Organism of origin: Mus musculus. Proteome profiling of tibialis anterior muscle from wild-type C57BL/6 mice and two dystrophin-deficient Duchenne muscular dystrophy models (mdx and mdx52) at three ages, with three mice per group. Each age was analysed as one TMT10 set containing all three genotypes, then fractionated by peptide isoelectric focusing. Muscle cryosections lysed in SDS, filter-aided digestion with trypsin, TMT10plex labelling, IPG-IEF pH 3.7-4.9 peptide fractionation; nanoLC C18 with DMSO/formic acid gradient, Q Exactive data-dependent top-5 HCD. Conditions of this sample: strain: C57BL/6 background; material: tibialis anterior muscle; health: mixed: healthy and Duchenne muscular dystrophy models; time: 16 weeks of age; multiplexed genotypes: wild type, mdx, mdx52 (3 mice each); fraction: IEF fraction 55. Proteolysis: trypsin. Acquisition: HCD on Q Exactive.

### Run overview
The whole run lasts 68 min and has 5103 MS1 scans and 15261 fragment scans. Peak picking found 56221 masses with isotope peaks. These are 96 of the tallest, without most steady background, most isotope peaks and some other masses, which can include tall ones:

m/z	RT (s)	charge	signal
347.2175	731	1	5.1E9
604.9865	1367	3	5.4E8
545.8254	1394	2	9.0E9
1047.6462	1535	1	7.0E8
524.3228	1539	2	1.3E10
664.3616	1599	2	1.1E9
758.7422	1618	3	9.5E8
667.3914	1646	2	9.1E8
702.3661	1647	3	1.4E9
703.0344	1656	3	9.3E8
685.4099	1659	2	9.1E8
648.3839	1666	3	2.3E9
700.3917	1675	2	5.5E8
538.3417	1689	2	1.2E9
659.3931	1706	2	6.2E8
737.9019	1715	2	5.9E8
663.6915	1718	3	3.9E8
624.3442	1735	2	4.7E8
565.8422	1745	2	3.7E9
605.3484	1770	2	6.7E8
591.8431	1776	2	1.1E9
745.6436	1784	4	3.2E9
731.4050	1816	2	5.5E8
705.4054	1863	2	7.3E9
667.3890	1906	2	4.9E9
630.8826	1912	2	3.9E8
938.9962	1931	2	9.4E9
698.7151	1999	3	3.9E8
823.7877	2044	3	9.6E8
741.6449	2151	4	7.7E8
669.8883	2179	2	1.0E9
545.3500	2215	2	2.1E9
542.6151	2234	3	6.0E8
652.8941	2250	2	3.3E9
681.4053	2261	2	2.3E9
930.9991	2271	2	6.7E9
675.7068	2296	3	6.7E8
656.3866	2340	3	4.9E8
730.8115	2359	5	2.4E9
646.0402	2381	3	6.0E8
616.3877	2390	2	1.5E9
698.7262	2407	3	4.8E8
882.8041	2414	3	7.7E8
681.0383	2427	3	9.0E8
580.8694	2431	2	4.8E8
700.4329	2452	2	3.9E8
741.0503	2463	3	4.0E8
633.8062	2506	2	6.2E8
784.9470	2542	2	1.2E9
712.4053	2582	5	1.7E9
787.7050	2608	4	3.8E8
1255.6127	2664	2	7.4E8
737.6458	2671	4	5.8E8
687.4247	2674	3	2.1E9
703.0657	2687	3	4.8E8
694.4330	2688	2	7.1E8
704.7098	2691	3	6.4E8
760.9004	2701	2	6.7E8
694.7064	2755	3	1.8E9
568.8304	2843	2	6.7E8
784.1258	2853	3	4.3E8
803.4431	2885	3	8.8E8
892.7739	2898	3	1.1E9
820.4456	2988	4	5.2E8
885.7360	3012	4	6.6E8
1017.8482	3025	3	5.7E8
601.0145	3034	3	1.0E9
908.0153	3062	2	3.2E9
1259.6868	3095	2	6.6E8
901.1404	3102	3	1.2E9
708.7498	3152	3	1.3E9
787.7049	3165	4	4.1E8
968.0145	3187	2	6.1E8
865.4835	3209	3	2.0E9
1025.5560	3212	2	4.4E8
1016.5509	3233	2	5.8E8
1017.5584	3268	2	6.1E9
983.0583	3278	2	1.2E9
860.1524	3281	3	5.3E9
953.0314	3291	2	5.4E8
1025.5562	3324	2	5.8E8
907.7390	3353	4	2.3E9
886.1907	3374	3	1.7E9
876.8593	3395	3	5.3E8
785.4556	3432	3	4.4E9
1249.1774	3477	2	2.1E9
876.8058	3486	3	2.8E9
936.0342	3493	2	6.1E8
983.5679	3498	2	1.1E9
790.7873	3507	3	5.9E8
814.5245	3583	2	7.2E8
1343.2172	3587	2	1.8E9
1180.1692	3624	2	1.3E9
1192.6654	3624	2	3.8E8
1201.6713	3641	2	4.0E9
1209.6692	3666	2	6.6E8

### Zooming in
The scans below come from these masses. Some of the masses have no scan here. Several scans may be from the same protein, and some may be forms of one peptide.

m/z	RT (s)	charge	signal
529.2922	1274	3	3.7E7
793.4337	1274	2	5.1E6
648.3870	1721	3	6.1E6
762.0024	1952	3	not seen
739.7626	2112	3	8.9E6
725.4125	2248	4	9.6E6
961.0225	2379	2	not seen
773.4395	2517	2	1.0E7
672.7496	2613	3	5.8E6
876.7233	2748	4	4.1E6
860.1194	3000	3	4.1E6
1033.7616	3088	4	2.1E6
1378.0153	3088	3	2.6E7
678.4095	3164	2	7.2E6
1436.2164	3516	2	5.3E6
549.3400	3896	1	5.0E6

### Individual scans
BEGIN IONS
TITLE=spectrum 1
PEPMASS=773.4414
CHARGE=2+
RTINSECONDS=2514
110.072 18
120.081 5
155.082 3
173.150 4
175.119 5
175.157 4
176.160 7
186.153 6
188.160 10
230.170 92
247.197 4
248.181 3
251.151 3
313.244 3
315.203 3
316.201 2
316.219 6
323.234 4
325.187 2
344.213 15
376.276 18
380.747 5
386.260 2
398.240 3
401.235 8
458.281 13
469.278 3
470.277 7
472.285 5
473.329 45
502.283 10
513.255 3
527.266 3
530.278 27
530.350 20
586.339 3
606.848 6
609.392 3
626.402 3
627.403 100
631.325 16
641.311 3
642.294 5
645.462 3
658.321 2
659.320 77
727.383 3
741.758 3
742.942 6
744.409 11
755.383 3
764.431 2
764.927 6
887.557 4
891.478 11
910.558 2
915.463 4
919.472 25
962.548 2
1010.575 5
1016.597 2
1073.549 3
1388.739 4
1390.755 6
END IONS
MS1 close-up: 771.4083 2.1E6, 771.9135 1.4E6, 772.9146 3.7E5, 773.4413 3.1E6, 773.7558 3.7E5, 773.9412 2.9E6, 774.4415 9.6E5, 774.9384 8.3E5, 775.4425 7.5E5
Assignment: [+229.1629]-NGEEIFPGPK[+229.1629] 99%
From: Myosin-binding protein C, slow-type (Mybpc1, Q6P6L5)
Assignments:
376.276: y1
473.329: y2
530.350: y3
627.403: y4
887.557: y6
1016.597: y7
344.213: b1
401.235: b2
530.278: b3
659.320: b4
919.472: b6
1073.549: b8
609.392: y4-H2O
513.255: b3-NH3
641.311: b4-H2O
642.294: b4-NH3
755.383: b5-NH3
316.219: a1
502.283: a3
631.325: a4
891.478: a6
764.431: precursor-H2O(2+)
764.927: precursor-NH3(2+)
155.082: int. PG
120.081: Imm-F
230.170: intact tag

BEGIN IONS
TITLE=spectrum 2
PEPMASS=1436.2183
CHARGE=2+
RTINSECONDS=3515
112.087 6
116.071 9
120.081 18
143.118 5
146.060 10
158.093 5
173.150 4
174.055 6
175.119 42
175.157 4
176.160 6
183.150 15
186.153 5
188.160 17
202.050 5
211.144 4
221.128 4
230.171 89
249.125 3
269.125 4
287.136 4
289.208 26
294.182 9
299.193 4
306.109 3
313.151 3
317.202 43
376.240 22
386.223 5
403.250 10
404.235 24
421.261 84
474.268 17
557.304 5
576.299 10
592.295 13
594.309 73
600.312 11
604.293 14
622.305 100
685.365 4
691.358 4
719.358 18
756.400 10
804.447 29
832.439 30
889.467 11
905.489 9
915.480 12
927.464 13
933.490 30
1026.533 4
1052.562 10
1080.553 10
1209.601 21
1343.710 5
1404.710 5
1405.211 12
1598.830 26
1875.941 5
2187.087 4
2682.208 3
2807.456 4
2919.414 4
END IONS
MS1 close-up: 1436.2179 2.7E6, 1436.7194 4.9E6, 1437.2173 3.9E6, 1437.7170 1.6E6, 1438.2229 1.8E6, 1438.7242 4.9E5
Assignment: [+229.1629]-SSW[+31.9898]PLTFEPSAGIFVGNAGAM[+15.9949]GLER 35%
From: Collagen alpha-1(XV) chain (Col15a1, O35206), if the peptide is right
Assignments:
175.119: y1
474.268: y4
317.202: b1
404.235: b2
622.305: b3
719.358: b4
832.439: b5
933.490: b6
1080.553: b7
1209.601: b8
158.093: y1-NH3
287.136: y2-NH3
557.304: y5-CH4SO
685.365: y7-CH4SO
756.400: y8-CH4SO
927.464: y10-CH4SO
1026.533: y11-CH4SO
1343.710: y14-CH4SO
1598.830: y17-CH4SO
386.223: b2-H2O
604.293: b3-H2O
915.480: b6-H2O
289.208: a1
376.240: a2
594.309: a3
691.358: a4
804.447: a5
905.489: a6
1052.562: a7
183.150: int. PL-CO
211.144: int. PL
221.128: int. TF-CO
249.125: int. TF
306.109: int. SW[+31.9898]
313.151: int. PSAG
112.087: Imm-R-NH3
120.081: Imm-F
230.171: intact tag

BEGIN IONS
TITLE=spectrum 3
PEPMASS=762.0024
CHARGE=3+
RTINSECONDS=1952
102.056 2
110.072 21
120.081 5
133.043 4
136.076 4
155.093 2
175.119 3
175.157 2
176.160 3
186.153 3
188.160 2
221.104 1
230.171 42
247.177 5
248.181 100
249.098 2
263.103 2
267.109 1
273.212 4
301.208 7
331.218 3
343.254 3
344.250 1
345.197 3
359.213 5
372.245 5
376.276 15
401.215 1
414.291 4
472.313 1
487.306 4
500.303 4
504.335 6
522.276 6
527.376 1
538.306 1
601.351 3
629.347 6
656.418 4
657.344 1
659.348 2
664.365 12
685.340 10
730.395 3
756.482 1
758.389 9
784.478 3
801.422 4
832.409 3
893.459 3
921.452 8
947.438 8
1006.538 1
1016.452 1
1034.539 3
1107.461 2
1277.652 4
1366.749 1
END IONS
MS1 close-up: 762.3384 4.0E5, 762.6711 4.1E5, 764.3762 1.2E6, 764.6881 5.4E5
Assignment: [+229.1629]-Q[+0.9840]YYFDC[+57.0215]SC[+57.0215]EHC[+57.0215]QK[+229.1629] 99%
From: Histone-lysine N-methyltransferase Smyd1 (Smyd1, P97443)
Assignments:
376.276: y1
504.335: y2
664.365: y3
801.422: y4
401.215: y4(2+)
359.213: b1
522.276: b2
685.340: b3
832.409: b4
947.438: b5
1107.461: b6
487.306: y2-NH3
331.218: a1
657.344: a3
102.056: Imm-E
110.072: Imm-H
120.081: Imm-F
133.043: Imm-C(cam)
136.076: Imm-Y
230.171: intact tag

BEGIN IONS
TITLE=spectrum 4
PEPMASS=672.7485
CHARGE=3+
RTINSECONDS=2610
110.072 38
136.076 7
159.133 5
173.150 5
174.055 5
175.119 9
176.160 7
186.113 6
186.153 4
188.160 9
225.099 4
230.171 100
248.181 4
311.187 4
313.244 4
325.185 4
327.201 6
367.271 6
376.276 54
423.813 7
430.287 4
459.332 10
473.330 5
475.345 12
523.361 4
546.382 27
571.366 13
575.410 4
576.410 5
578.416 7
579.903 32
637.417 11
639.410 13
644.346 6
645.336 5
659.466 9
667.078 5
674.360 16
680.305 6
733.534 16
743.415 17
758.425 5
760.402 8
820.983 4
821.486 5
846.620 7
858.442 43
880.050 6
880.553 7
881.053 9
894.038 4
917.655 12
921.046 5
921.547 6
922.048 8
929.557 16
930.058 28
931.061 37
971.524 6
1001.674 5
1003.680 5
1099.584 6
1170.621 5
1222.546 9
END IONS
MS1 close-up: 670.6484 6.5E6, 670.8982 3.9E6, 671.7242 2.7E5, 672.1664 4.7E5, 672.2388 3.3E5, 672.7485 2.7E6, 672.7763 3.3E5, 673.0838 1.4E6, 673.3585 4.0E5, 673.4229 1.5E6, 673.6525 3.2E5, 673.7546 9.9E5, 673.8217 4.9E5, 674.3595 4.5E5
Assignment: [+229.1629]-LK[+100.0160]GDDLQAIK[+229.1629]K[+229.1629] 90%
From: Heterogeneous nuclear ribonucleoproteins C1/C2 (Hnrnpc, Q9Z204)
Assignments:
376.276: y1
733.534: y2
367.271: y2(2+)
846.620: y3
423.813: y3(2+)
917.655: y4
459.332: y4(2+)
523.361: y5(2+)
579.903: y6(2+)
637.417: y7(2+)
571.366: b2
743.415: b4
858.442: b5
971.524: b6
1099.584: b7
1170.621: b8
820.983: b10(2+)
667.078: precursor-NH3(3+)
230.171: intact tag
821.486: b10(2+) iso1

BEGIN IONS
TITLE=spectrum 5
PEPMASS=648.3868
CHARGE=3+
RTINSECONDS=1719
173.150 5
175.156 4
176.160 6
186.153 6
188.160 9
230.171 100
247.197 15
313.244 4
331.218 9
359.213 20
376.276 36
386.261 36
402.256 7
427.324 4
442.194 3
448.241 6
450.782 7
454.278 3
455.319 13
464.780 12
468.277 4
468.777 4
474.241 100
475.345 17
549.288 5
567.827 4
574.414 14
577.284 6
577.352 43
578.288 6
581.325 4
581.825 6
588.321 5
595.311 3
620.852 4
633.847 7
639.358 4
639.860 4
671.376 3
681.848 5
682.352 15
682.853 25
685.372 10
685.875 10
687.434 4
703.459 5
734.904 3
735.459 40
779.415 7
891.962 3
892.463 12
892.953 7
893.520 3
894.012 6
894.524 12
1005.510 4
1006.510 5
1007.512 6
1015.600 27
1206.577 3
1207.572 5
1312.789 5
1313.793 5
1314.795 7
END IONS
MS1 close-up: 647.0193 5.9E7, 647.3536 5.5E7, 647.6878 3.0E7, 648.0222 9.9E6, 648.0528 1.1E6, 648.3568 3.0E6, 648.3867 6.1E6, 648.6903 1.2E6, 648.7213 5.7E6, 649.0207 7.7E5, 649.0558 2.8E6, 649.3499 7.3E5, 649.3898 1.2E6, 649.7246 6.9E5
Assignment: [+229.1629]-EDPK[+229.1629]PSQEVVK[+229.1629] 99%
From: Histone-lysine N-methyltransferase Smyd1 (Smyd1, P97443)
Assignments:
376.276: y1
475.345: y2
574.414: y3
703.459: y4
1015.600: y7
735.459: y9(2+)
359.213: b1
474.241: b2
464.780: b4(2+)
620.852: b7(2+)
685.372: b8(2+)
734.904: b9(2+)
331.218: a1
442.194: int. PSQE
230.171: intact tag
685.875: b8(2+) iso1

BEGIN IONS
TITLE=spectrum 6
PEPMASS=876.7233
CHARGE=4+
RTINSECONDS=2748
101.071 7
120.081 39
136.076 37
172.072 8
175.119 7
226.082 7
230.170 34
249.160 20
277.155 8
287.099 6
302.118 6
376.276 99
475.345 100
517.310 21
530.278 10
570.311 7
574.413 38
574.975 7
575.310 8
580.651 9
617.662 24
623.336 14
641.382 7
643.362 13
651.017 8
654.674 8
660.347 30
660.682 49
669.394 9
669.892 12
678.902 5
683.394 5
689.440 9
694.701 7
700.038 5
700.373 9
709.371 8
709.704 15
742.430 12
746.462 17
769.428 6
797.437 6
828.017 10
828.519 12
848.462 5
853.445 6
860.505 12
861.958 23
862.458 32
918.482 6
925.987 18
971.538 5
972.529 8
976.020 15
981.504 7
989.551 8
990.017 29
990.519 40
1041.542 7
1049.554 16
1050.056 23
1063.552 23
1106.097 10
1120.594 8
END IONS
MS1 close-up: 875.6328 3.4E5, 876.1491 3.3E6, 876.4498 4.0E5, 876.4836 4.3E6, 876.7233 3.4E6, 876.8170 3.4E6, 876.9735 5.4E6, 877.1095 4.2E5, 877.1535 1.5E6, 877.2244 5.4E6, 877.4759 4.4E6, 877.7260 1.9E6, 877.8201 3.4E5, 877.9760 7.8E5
Assignment: [+229.1629]-RNPQREEIIGNGEQQFIYIENGDVVK[+229.1629] 99%
From: Endoribonuclease LACTB2 (Lactb2, Q99KR3)
Assignments:
376.276: y1
475.345: y2
574.413: y3
689.440: y4
746.462: y5
860.505: y6
989.551: y7
1041.542: y16(2+)
570.311: b7(2+)
683.394: b9(2+)
797.437: b12(2+)
861.958: b13(2+)
574.975: b13(3+)
925.987: b14(2+)
617.662: b14(3+)
990.017: b15(2+)
660.347: b15(3+)
1063.552: b16(2+)
709.371: b16(3+)
971.538: y7-H2O
972.529: y7-NH3
853.445: b13-NH3(2+)
981.504: b15-NH3(2+)
172.072: int. GN
249.160: int. IY-CO
277.155: int. IY
287.099: int. NGD
101.071: Imm-Q
120.081: Imm-F
136.076: Imm-Y
230.170: intact tag
575.310: b13(3+) iso1
660.682: b15(3+) iso1
709.704: b16(3+) iso1
862.458: b13(2+) iso1
990.519: b15(2+) iso1

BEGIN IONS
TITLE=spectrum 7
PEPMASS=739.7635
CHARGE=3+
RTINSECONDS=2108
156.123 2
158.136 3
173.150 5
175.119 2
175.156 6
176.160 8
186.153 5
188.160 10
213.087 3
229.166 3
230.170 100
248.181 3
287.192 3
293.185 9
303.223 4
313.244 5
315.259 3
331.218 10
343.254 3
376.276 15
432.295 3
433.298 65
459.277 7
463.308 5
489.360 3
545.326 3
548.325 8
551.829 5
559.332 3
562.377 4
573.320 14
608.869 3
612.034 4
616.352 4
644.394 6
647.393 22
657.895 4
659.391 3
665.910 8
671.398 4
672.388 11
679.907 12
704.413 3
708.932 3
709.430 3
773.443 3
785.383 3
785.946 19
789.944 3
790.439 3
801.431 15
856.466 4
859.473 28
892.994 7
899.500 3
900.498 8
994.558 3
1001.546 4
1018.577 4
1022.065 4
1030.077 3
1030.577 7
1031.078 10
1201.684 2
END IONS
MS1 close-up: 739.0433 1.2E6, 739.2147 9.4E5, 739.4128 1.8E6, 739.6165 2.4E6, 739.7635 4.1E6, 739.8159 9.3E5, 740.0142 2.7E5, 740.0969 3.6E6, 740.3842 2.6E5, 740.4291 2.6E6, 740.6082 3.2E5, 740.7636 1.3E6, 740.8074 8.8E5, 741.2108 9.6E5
Assignment: [+229.1629]-TQNVEVTK[+229.1629]PDVDGK[+229.1629] 99%
From: CD2-associated protein (Cd2ap, Q9JLQ0)
Assignments:
376.276: y1
433.298: y2
548.325: y3
647.393: y4
859.473: y6
608.869: y7(2+)
659.391: y8(2+)
708.932: y9(2+)
773.443: y10(2+)
331.218: b1
459.277: b2
573.320: b3
672.388: b4
801.431: b5
900.498: b6
1001.546: b7
679.907: b8(2+)
785.946: b10(2+)
892.994: b12(2+)
671.398: b8-NH3(2+)
303.223: a1
545.326: a3
644.394: a4
213.087: int. PD
230.170: intact tag
709.430: y9(2+) iso1

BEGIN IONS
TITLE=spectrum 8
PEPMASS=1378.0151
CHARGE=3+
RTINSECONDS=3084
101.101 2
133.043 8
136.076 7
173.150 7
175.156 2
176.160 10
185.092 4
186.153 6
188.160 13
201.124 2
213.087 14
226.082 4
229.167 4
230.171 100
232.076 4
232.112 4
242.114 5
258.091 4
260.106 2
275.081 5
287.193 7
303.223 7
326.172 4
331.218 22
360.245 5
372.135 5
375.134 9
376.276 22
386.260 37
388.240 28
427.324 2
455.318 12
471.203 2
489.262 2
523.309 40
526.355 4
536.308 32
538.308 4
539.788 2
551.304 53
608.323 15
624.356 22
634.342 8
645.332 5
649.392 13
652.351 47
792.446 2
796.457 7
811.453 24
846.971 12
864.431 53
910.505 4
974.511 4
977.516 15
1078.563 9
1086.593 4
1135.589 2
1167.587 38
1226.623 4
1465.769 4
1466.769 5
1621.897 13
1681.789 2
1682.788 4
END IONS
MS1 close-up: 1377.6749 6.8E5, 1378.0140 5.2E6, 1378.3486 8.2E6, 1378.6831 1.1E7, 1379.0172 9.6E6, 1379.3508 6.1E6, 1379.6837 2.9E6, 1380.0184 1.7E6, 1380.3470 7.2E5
Assignment: [+229.1629]-TGYTPDITGTAC[+57.0215]VDLNEC[+57.0215]NQAPK[+229.1629]PC[+57.0215]NFIC[+57.0215]K[+229.1629] 99%
From: Fibrillin-1 (Fbn1, Q61554)
Assignments:
376.276: y1
536.308: y2
649.392: y3
796.457: y4
910.505: y5
1167.587: y7
1621.897: y9
811.453: y9(2+)
846.971: y10(2+)
331.218: b1
388.240: b2
551.304: b3
652.351: b4
864.431: b6
977.516: b7
1078.563: b8
1135.589: b9
1681.789: b14
634.342: b4-H2O
303.223: a1
360.245: a2
523.309: a3
624.356: a4
185.092: int. PD-CO
213.087: int. PD
232.076: int. AC[+57.0215]
232.112: int. C[+57.0215]V-CO
258.091: int. PC[+57.0215]
260.106: int. C[+57.0215]V
275.081: int. C[+57.0215]N
326.172: int. PDI
372.135: int. PC[+57.0215]N
375.134: int. C[+57.0215]VD
427.324: int. PK[+229.1629]-CO
455.318: int. PK[+229.1629]
526.355: int. APK[+229.1629]
133.043: Imm-C(cam)
136.076: Imm-Y
230.171: intact tag
1682.788: b14 iso1

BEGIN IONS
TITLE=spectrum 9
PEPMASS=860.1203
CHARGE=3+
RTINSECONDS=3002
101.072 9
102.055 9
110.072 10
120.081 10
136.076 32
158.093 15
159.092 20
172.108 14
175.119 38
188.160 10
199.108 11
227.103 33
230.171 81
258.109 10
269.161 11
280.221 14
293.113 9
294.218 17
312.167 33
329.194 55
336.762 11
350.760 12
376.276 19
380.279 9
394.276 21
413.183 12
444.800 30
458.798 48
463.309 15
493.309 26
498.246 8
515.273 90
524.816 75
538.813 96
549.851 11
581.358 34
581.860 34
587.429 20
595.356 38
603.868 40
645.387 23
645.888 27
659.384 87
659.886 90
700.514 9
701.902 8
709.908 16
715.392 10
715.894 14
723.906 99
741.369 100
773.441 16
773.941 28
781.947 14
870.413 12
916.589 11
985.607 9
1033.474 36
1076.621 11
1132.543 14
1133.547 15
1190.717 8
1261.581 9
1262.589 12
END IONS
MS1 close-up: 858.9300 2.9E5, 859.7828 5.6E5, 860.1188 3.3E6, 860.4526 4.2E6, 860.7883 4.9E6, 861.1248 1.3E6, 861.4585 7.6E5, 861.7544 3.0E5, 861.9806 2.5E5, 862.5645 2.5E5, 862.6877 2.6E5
Assignment: [+229.1629]-K[+229.1629]LSEC[+57.0215]LQEVYEPEWPGR 99%
From: Myc box-dependent-interacting protein 1 (Bin1, O08539)
Assignments:
175.119: y1
329.194: y3
515.273: y4
741.369: y6
870.413: y7
1033.474: y8
1132.543: y9
1261.581: y10
587.429: b1
294.218: b1(2+)
700.514: b2
350.760: b2(2+)
394.276: b3(2+)
916.589: b4
458.798: b4(2+)
1076.621: b5
538.813: b5(2+)
595.356: b6(2+)
659.384: b7(2+)
723.906: b8(2+)
773.441: b9(2+)
158.093: y1-NH3
312.167: y3-NH3
498.246: y4-NH3
715.392: b8-NH3(2+)
199.108: int. EP-CO
227.103: int. EP
258.109: int. QE
293.113: int. YE
413.183: int. PEW
101.072: Imm-Q
102.055: Imm-E
136.076: Imm-Y
159.092: Imm-W
230.171: intact tag
659.886: b7(2+) iso1
715.894: b8-NH3(2+) iso1
773.941: b9(2+) iso1
1133.547: y9 iso1
1262.589: y10 iso1

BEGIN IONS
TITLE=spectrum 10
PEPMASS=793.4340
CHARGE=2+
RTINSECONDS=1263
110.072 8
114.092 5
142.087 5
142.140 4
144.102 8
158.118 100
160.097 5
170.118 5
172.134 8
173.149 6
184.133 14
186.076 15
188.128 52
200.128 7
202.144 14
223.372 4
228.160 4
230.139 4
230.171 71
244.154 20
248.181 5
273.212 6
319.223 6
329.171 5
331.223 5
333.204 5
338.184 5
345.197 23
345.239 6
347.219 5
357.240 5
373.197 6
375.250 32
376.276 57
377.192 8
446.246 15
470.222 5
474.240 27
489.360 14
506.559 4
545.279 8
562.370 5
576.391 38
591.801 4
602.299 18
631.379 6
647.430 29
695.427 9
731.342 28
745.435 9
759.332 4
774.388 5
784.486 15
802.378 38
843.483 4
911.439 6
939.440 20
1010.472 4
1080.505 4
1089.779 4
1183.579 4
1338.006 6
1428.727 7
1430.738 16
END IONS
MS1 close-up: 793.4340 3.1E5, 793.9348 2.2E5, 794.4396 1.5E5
Assignment: [+229.1629]-N[+0.9840]EAGEAHASIK[+229.1629] 99%
From: Myosin-binding protein C, slow-type (Mybpc1, Q6P6L5)
Assignments:
376.276: y1
489.360: y2
576.391: y3
647.430: y4
784.486: y5
345.197: b1
474.240: b2
545.279: b3
602.299: b4
731.342: b5
802.378: b6
939.440: b7
470.222: b7(2+)
1010.472: b8
446.246: a2
774.388: a6
911.439: a7
110.072: Imm-H
230.171: intact tag

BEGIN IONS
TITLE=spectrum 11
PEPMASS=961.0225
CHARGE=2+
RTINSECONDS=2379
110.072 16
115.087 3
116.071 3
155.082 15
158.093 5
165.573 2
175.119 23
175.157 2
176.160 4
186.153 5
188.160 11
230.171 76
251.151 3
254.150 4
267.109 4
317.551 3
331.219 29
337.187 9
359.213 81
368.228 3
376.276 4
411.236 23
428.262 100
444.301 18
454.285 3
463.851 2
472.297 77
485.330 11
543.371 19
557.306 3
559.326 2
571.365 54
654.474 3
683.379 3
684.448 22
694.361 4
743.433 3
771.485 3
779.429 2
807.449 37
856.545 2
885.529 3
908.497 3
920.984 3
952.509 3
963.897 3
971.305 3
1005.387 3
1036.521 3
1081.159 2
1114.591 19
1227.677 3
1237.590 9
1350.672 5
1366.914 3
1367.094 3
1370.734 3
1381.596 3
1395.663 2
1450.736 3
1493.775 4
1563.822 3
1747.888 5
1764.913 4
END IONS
Assignment: [+229.1629]-ELVLSNNDLHEPGVR 99%
From: Ribonuclease inhibitor (Rnh1, Q91VI7)
Assignments:
175.119: y1
428.262: y4
557.306: y5
694.361: y6
807.449: y7
1036.521: y9
1237.590: y11
1350.672: y12
359.213: b1
472.297: b2
571.365: b3
684.448: b4
771.485: b5
885.529: b6
1114.591: b8
1227.677: b9
1493.775: b11
158.093: y1-NH3
411.236: y4-NH3
454.285: b2-H2O
331.219: a1
444.301: a2
543.371: a3
952.509: precursor-NH3(2+)
155.082: int. PG
251.151: int. LH
254.150: int. PGV
267.109: int. HE
110.072: Imm-H
230.171: intact tag

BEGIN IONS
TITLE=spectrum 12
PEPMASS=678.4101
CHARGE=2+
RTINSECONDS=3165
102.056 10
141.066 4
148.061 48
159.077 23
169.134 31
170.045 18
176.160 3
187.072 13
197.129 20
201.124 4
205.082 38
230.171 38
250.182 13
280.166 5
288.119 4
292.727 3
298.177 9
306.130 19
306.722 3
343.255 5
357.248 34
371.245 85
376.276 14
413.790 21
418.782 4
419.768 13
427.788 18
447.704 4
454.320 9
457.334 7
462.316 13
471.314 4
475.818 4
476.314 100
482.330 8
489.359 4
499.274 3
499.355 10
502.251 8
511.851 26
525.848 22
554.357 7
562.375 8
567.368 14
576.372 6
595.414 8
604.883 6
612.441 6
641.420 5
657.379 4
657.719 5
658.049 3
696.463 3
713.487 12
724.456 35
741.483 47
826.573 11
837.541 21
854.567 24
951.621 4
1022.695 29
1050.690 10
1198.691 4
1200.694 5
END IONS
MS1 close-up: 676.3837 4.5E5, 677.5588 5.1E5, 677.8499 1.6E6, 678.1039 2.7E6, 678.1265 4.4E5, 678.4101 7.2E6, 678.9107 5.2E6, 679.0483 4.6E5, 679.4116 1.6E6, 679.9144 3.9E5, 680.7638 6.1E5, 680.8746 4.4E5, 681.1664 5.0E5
Assignment: [+229.1629]-LRLEIPVTGE 99%
From: Myosin-binding protein C, slow-type (Mybpc1, Q6P6L5)
Assignments:
148.061: y1
205.082: y2
306.130: y3
502.251: y5
343.255: b1
499.355: b2
612.441: b3
741.483: b4
854.567: b5
427.788: b5(2+)
951.621: b6
476.314: b6(2+)
1050.690: b7
525.848: b7(2+)
576.372: b8(2+)
604.883: b9(2+)
187.072: y2-H2O
288.119: y3-H2O
482.330: b2-NH3
595.414: b3-NH3
724.456: b4-NH3
837.541: b5-NH3
418.782: b5-H2O(2+)
567.368: b8-H2O(2+)
713.487: a4
826.573: a5
1022.695: a7
141.066: int. TG-H2O
159.077: int. TG
169.134: int. PV-CO
197.129: int. PV
201.124: int. VT
280.166: int. PVT-H2O
298.177: int. PVT
102.056: Imm-E
230.171: intact tag

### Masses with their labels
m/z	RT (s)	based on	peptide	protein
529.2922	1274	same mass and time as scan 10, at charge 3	[+229.1629]-N[+0.9840]EAGEAHASIK[+229.1629]	Mybpc1
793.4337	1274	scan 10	[+229.1629]-N[+0.9840]EAGEAHASIK[+229.1629]	Mybpc1
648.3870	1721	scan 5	[+229.1629]-EDPK[+229.1629]PSQEVVK[+229.1629]	Smyd1
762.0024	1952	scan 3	[+229.1629]-Q[+0.9840]YYFDC[+57.0215]SC[+57.0215]EHC[+57.0215]QK[+229.1629]	Smyd1
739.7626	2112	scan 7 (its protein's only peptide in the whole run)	[+229.1629]-TQNVEVTK[+229.1629]PDVDGK[+229.1629]	Cd2ap (rests on one peptide)
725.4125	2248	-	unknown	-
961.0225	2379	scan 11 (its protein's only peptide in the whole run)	[+229.1629]-ELVLSNNDLHEPGVR	Rnh1 (rests on one peptide)
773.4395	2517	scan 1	[+229.1629]-NGEEIFPGPK[+229.1629]	Mybpc1
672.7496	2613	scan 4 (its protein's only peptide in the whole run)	[+229.1629]-LK[+100.0160]GDDLQAIK[+229.1629]K[+229.1629]	Hnrnpc (rests on one peptide)
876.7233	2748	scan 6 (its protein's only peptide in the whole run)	[+229.1629]-RNPQREEIIGNGEQQFIYIENGDVVK[+229.1629]	Lactb2 (rests on one peptide)
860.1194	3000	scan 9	[+229.1629]-K[+229.1629]LSEC[+57.0215]LQEVYEPEWPGR	Bin1
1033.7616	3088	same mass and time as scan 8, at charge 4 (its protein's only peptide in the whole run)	[+229.1629]-TGYTPDITGTAC[+57.0215]VDLNEC[+57.0215]NQAPK[+229.1629]PC[+57.0215]NFIC[+57.0215]K[+229.1629]	Fbn1 (rests on one peptide)
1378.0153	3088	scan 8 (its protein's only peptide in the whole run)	[+229.1629]-TGYTPDITGTAC[+57.0215]VDLNEC[+57.0215]NQAPK[+229.1629]PC[+57.0215]NFIC[+57.0215]K[+229.1629]	Fbn1 (rests on one peptide)
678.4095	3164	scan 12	[+229.1629]-LRLEIPVTGE	Mybpc1
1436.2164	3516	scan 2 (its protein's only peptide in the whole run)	[+229.1629]-SSW[+31.9898]PLTFEPSAGIFVGNAGAM[+15.9949]GLER (only a guess)	Col15a1, if the peptide is right (rests on one peptide)
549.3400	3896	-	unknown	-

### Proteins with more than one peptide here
- Scans 1, 10 and 12: 3 peptides of Myosin-binding protein C, slow-type (Mybpc1, Q6P6L5). These scans cover residues 378-387, 544-553 and 604-614 of its 1124 residues.
- Scans 3 and 5: 2 peptides of Histone-lysine N-methyltransferase Smyd1 (Smyd1, P97443). These scans cover residues 269-281 and 293-303 of its 490 residues.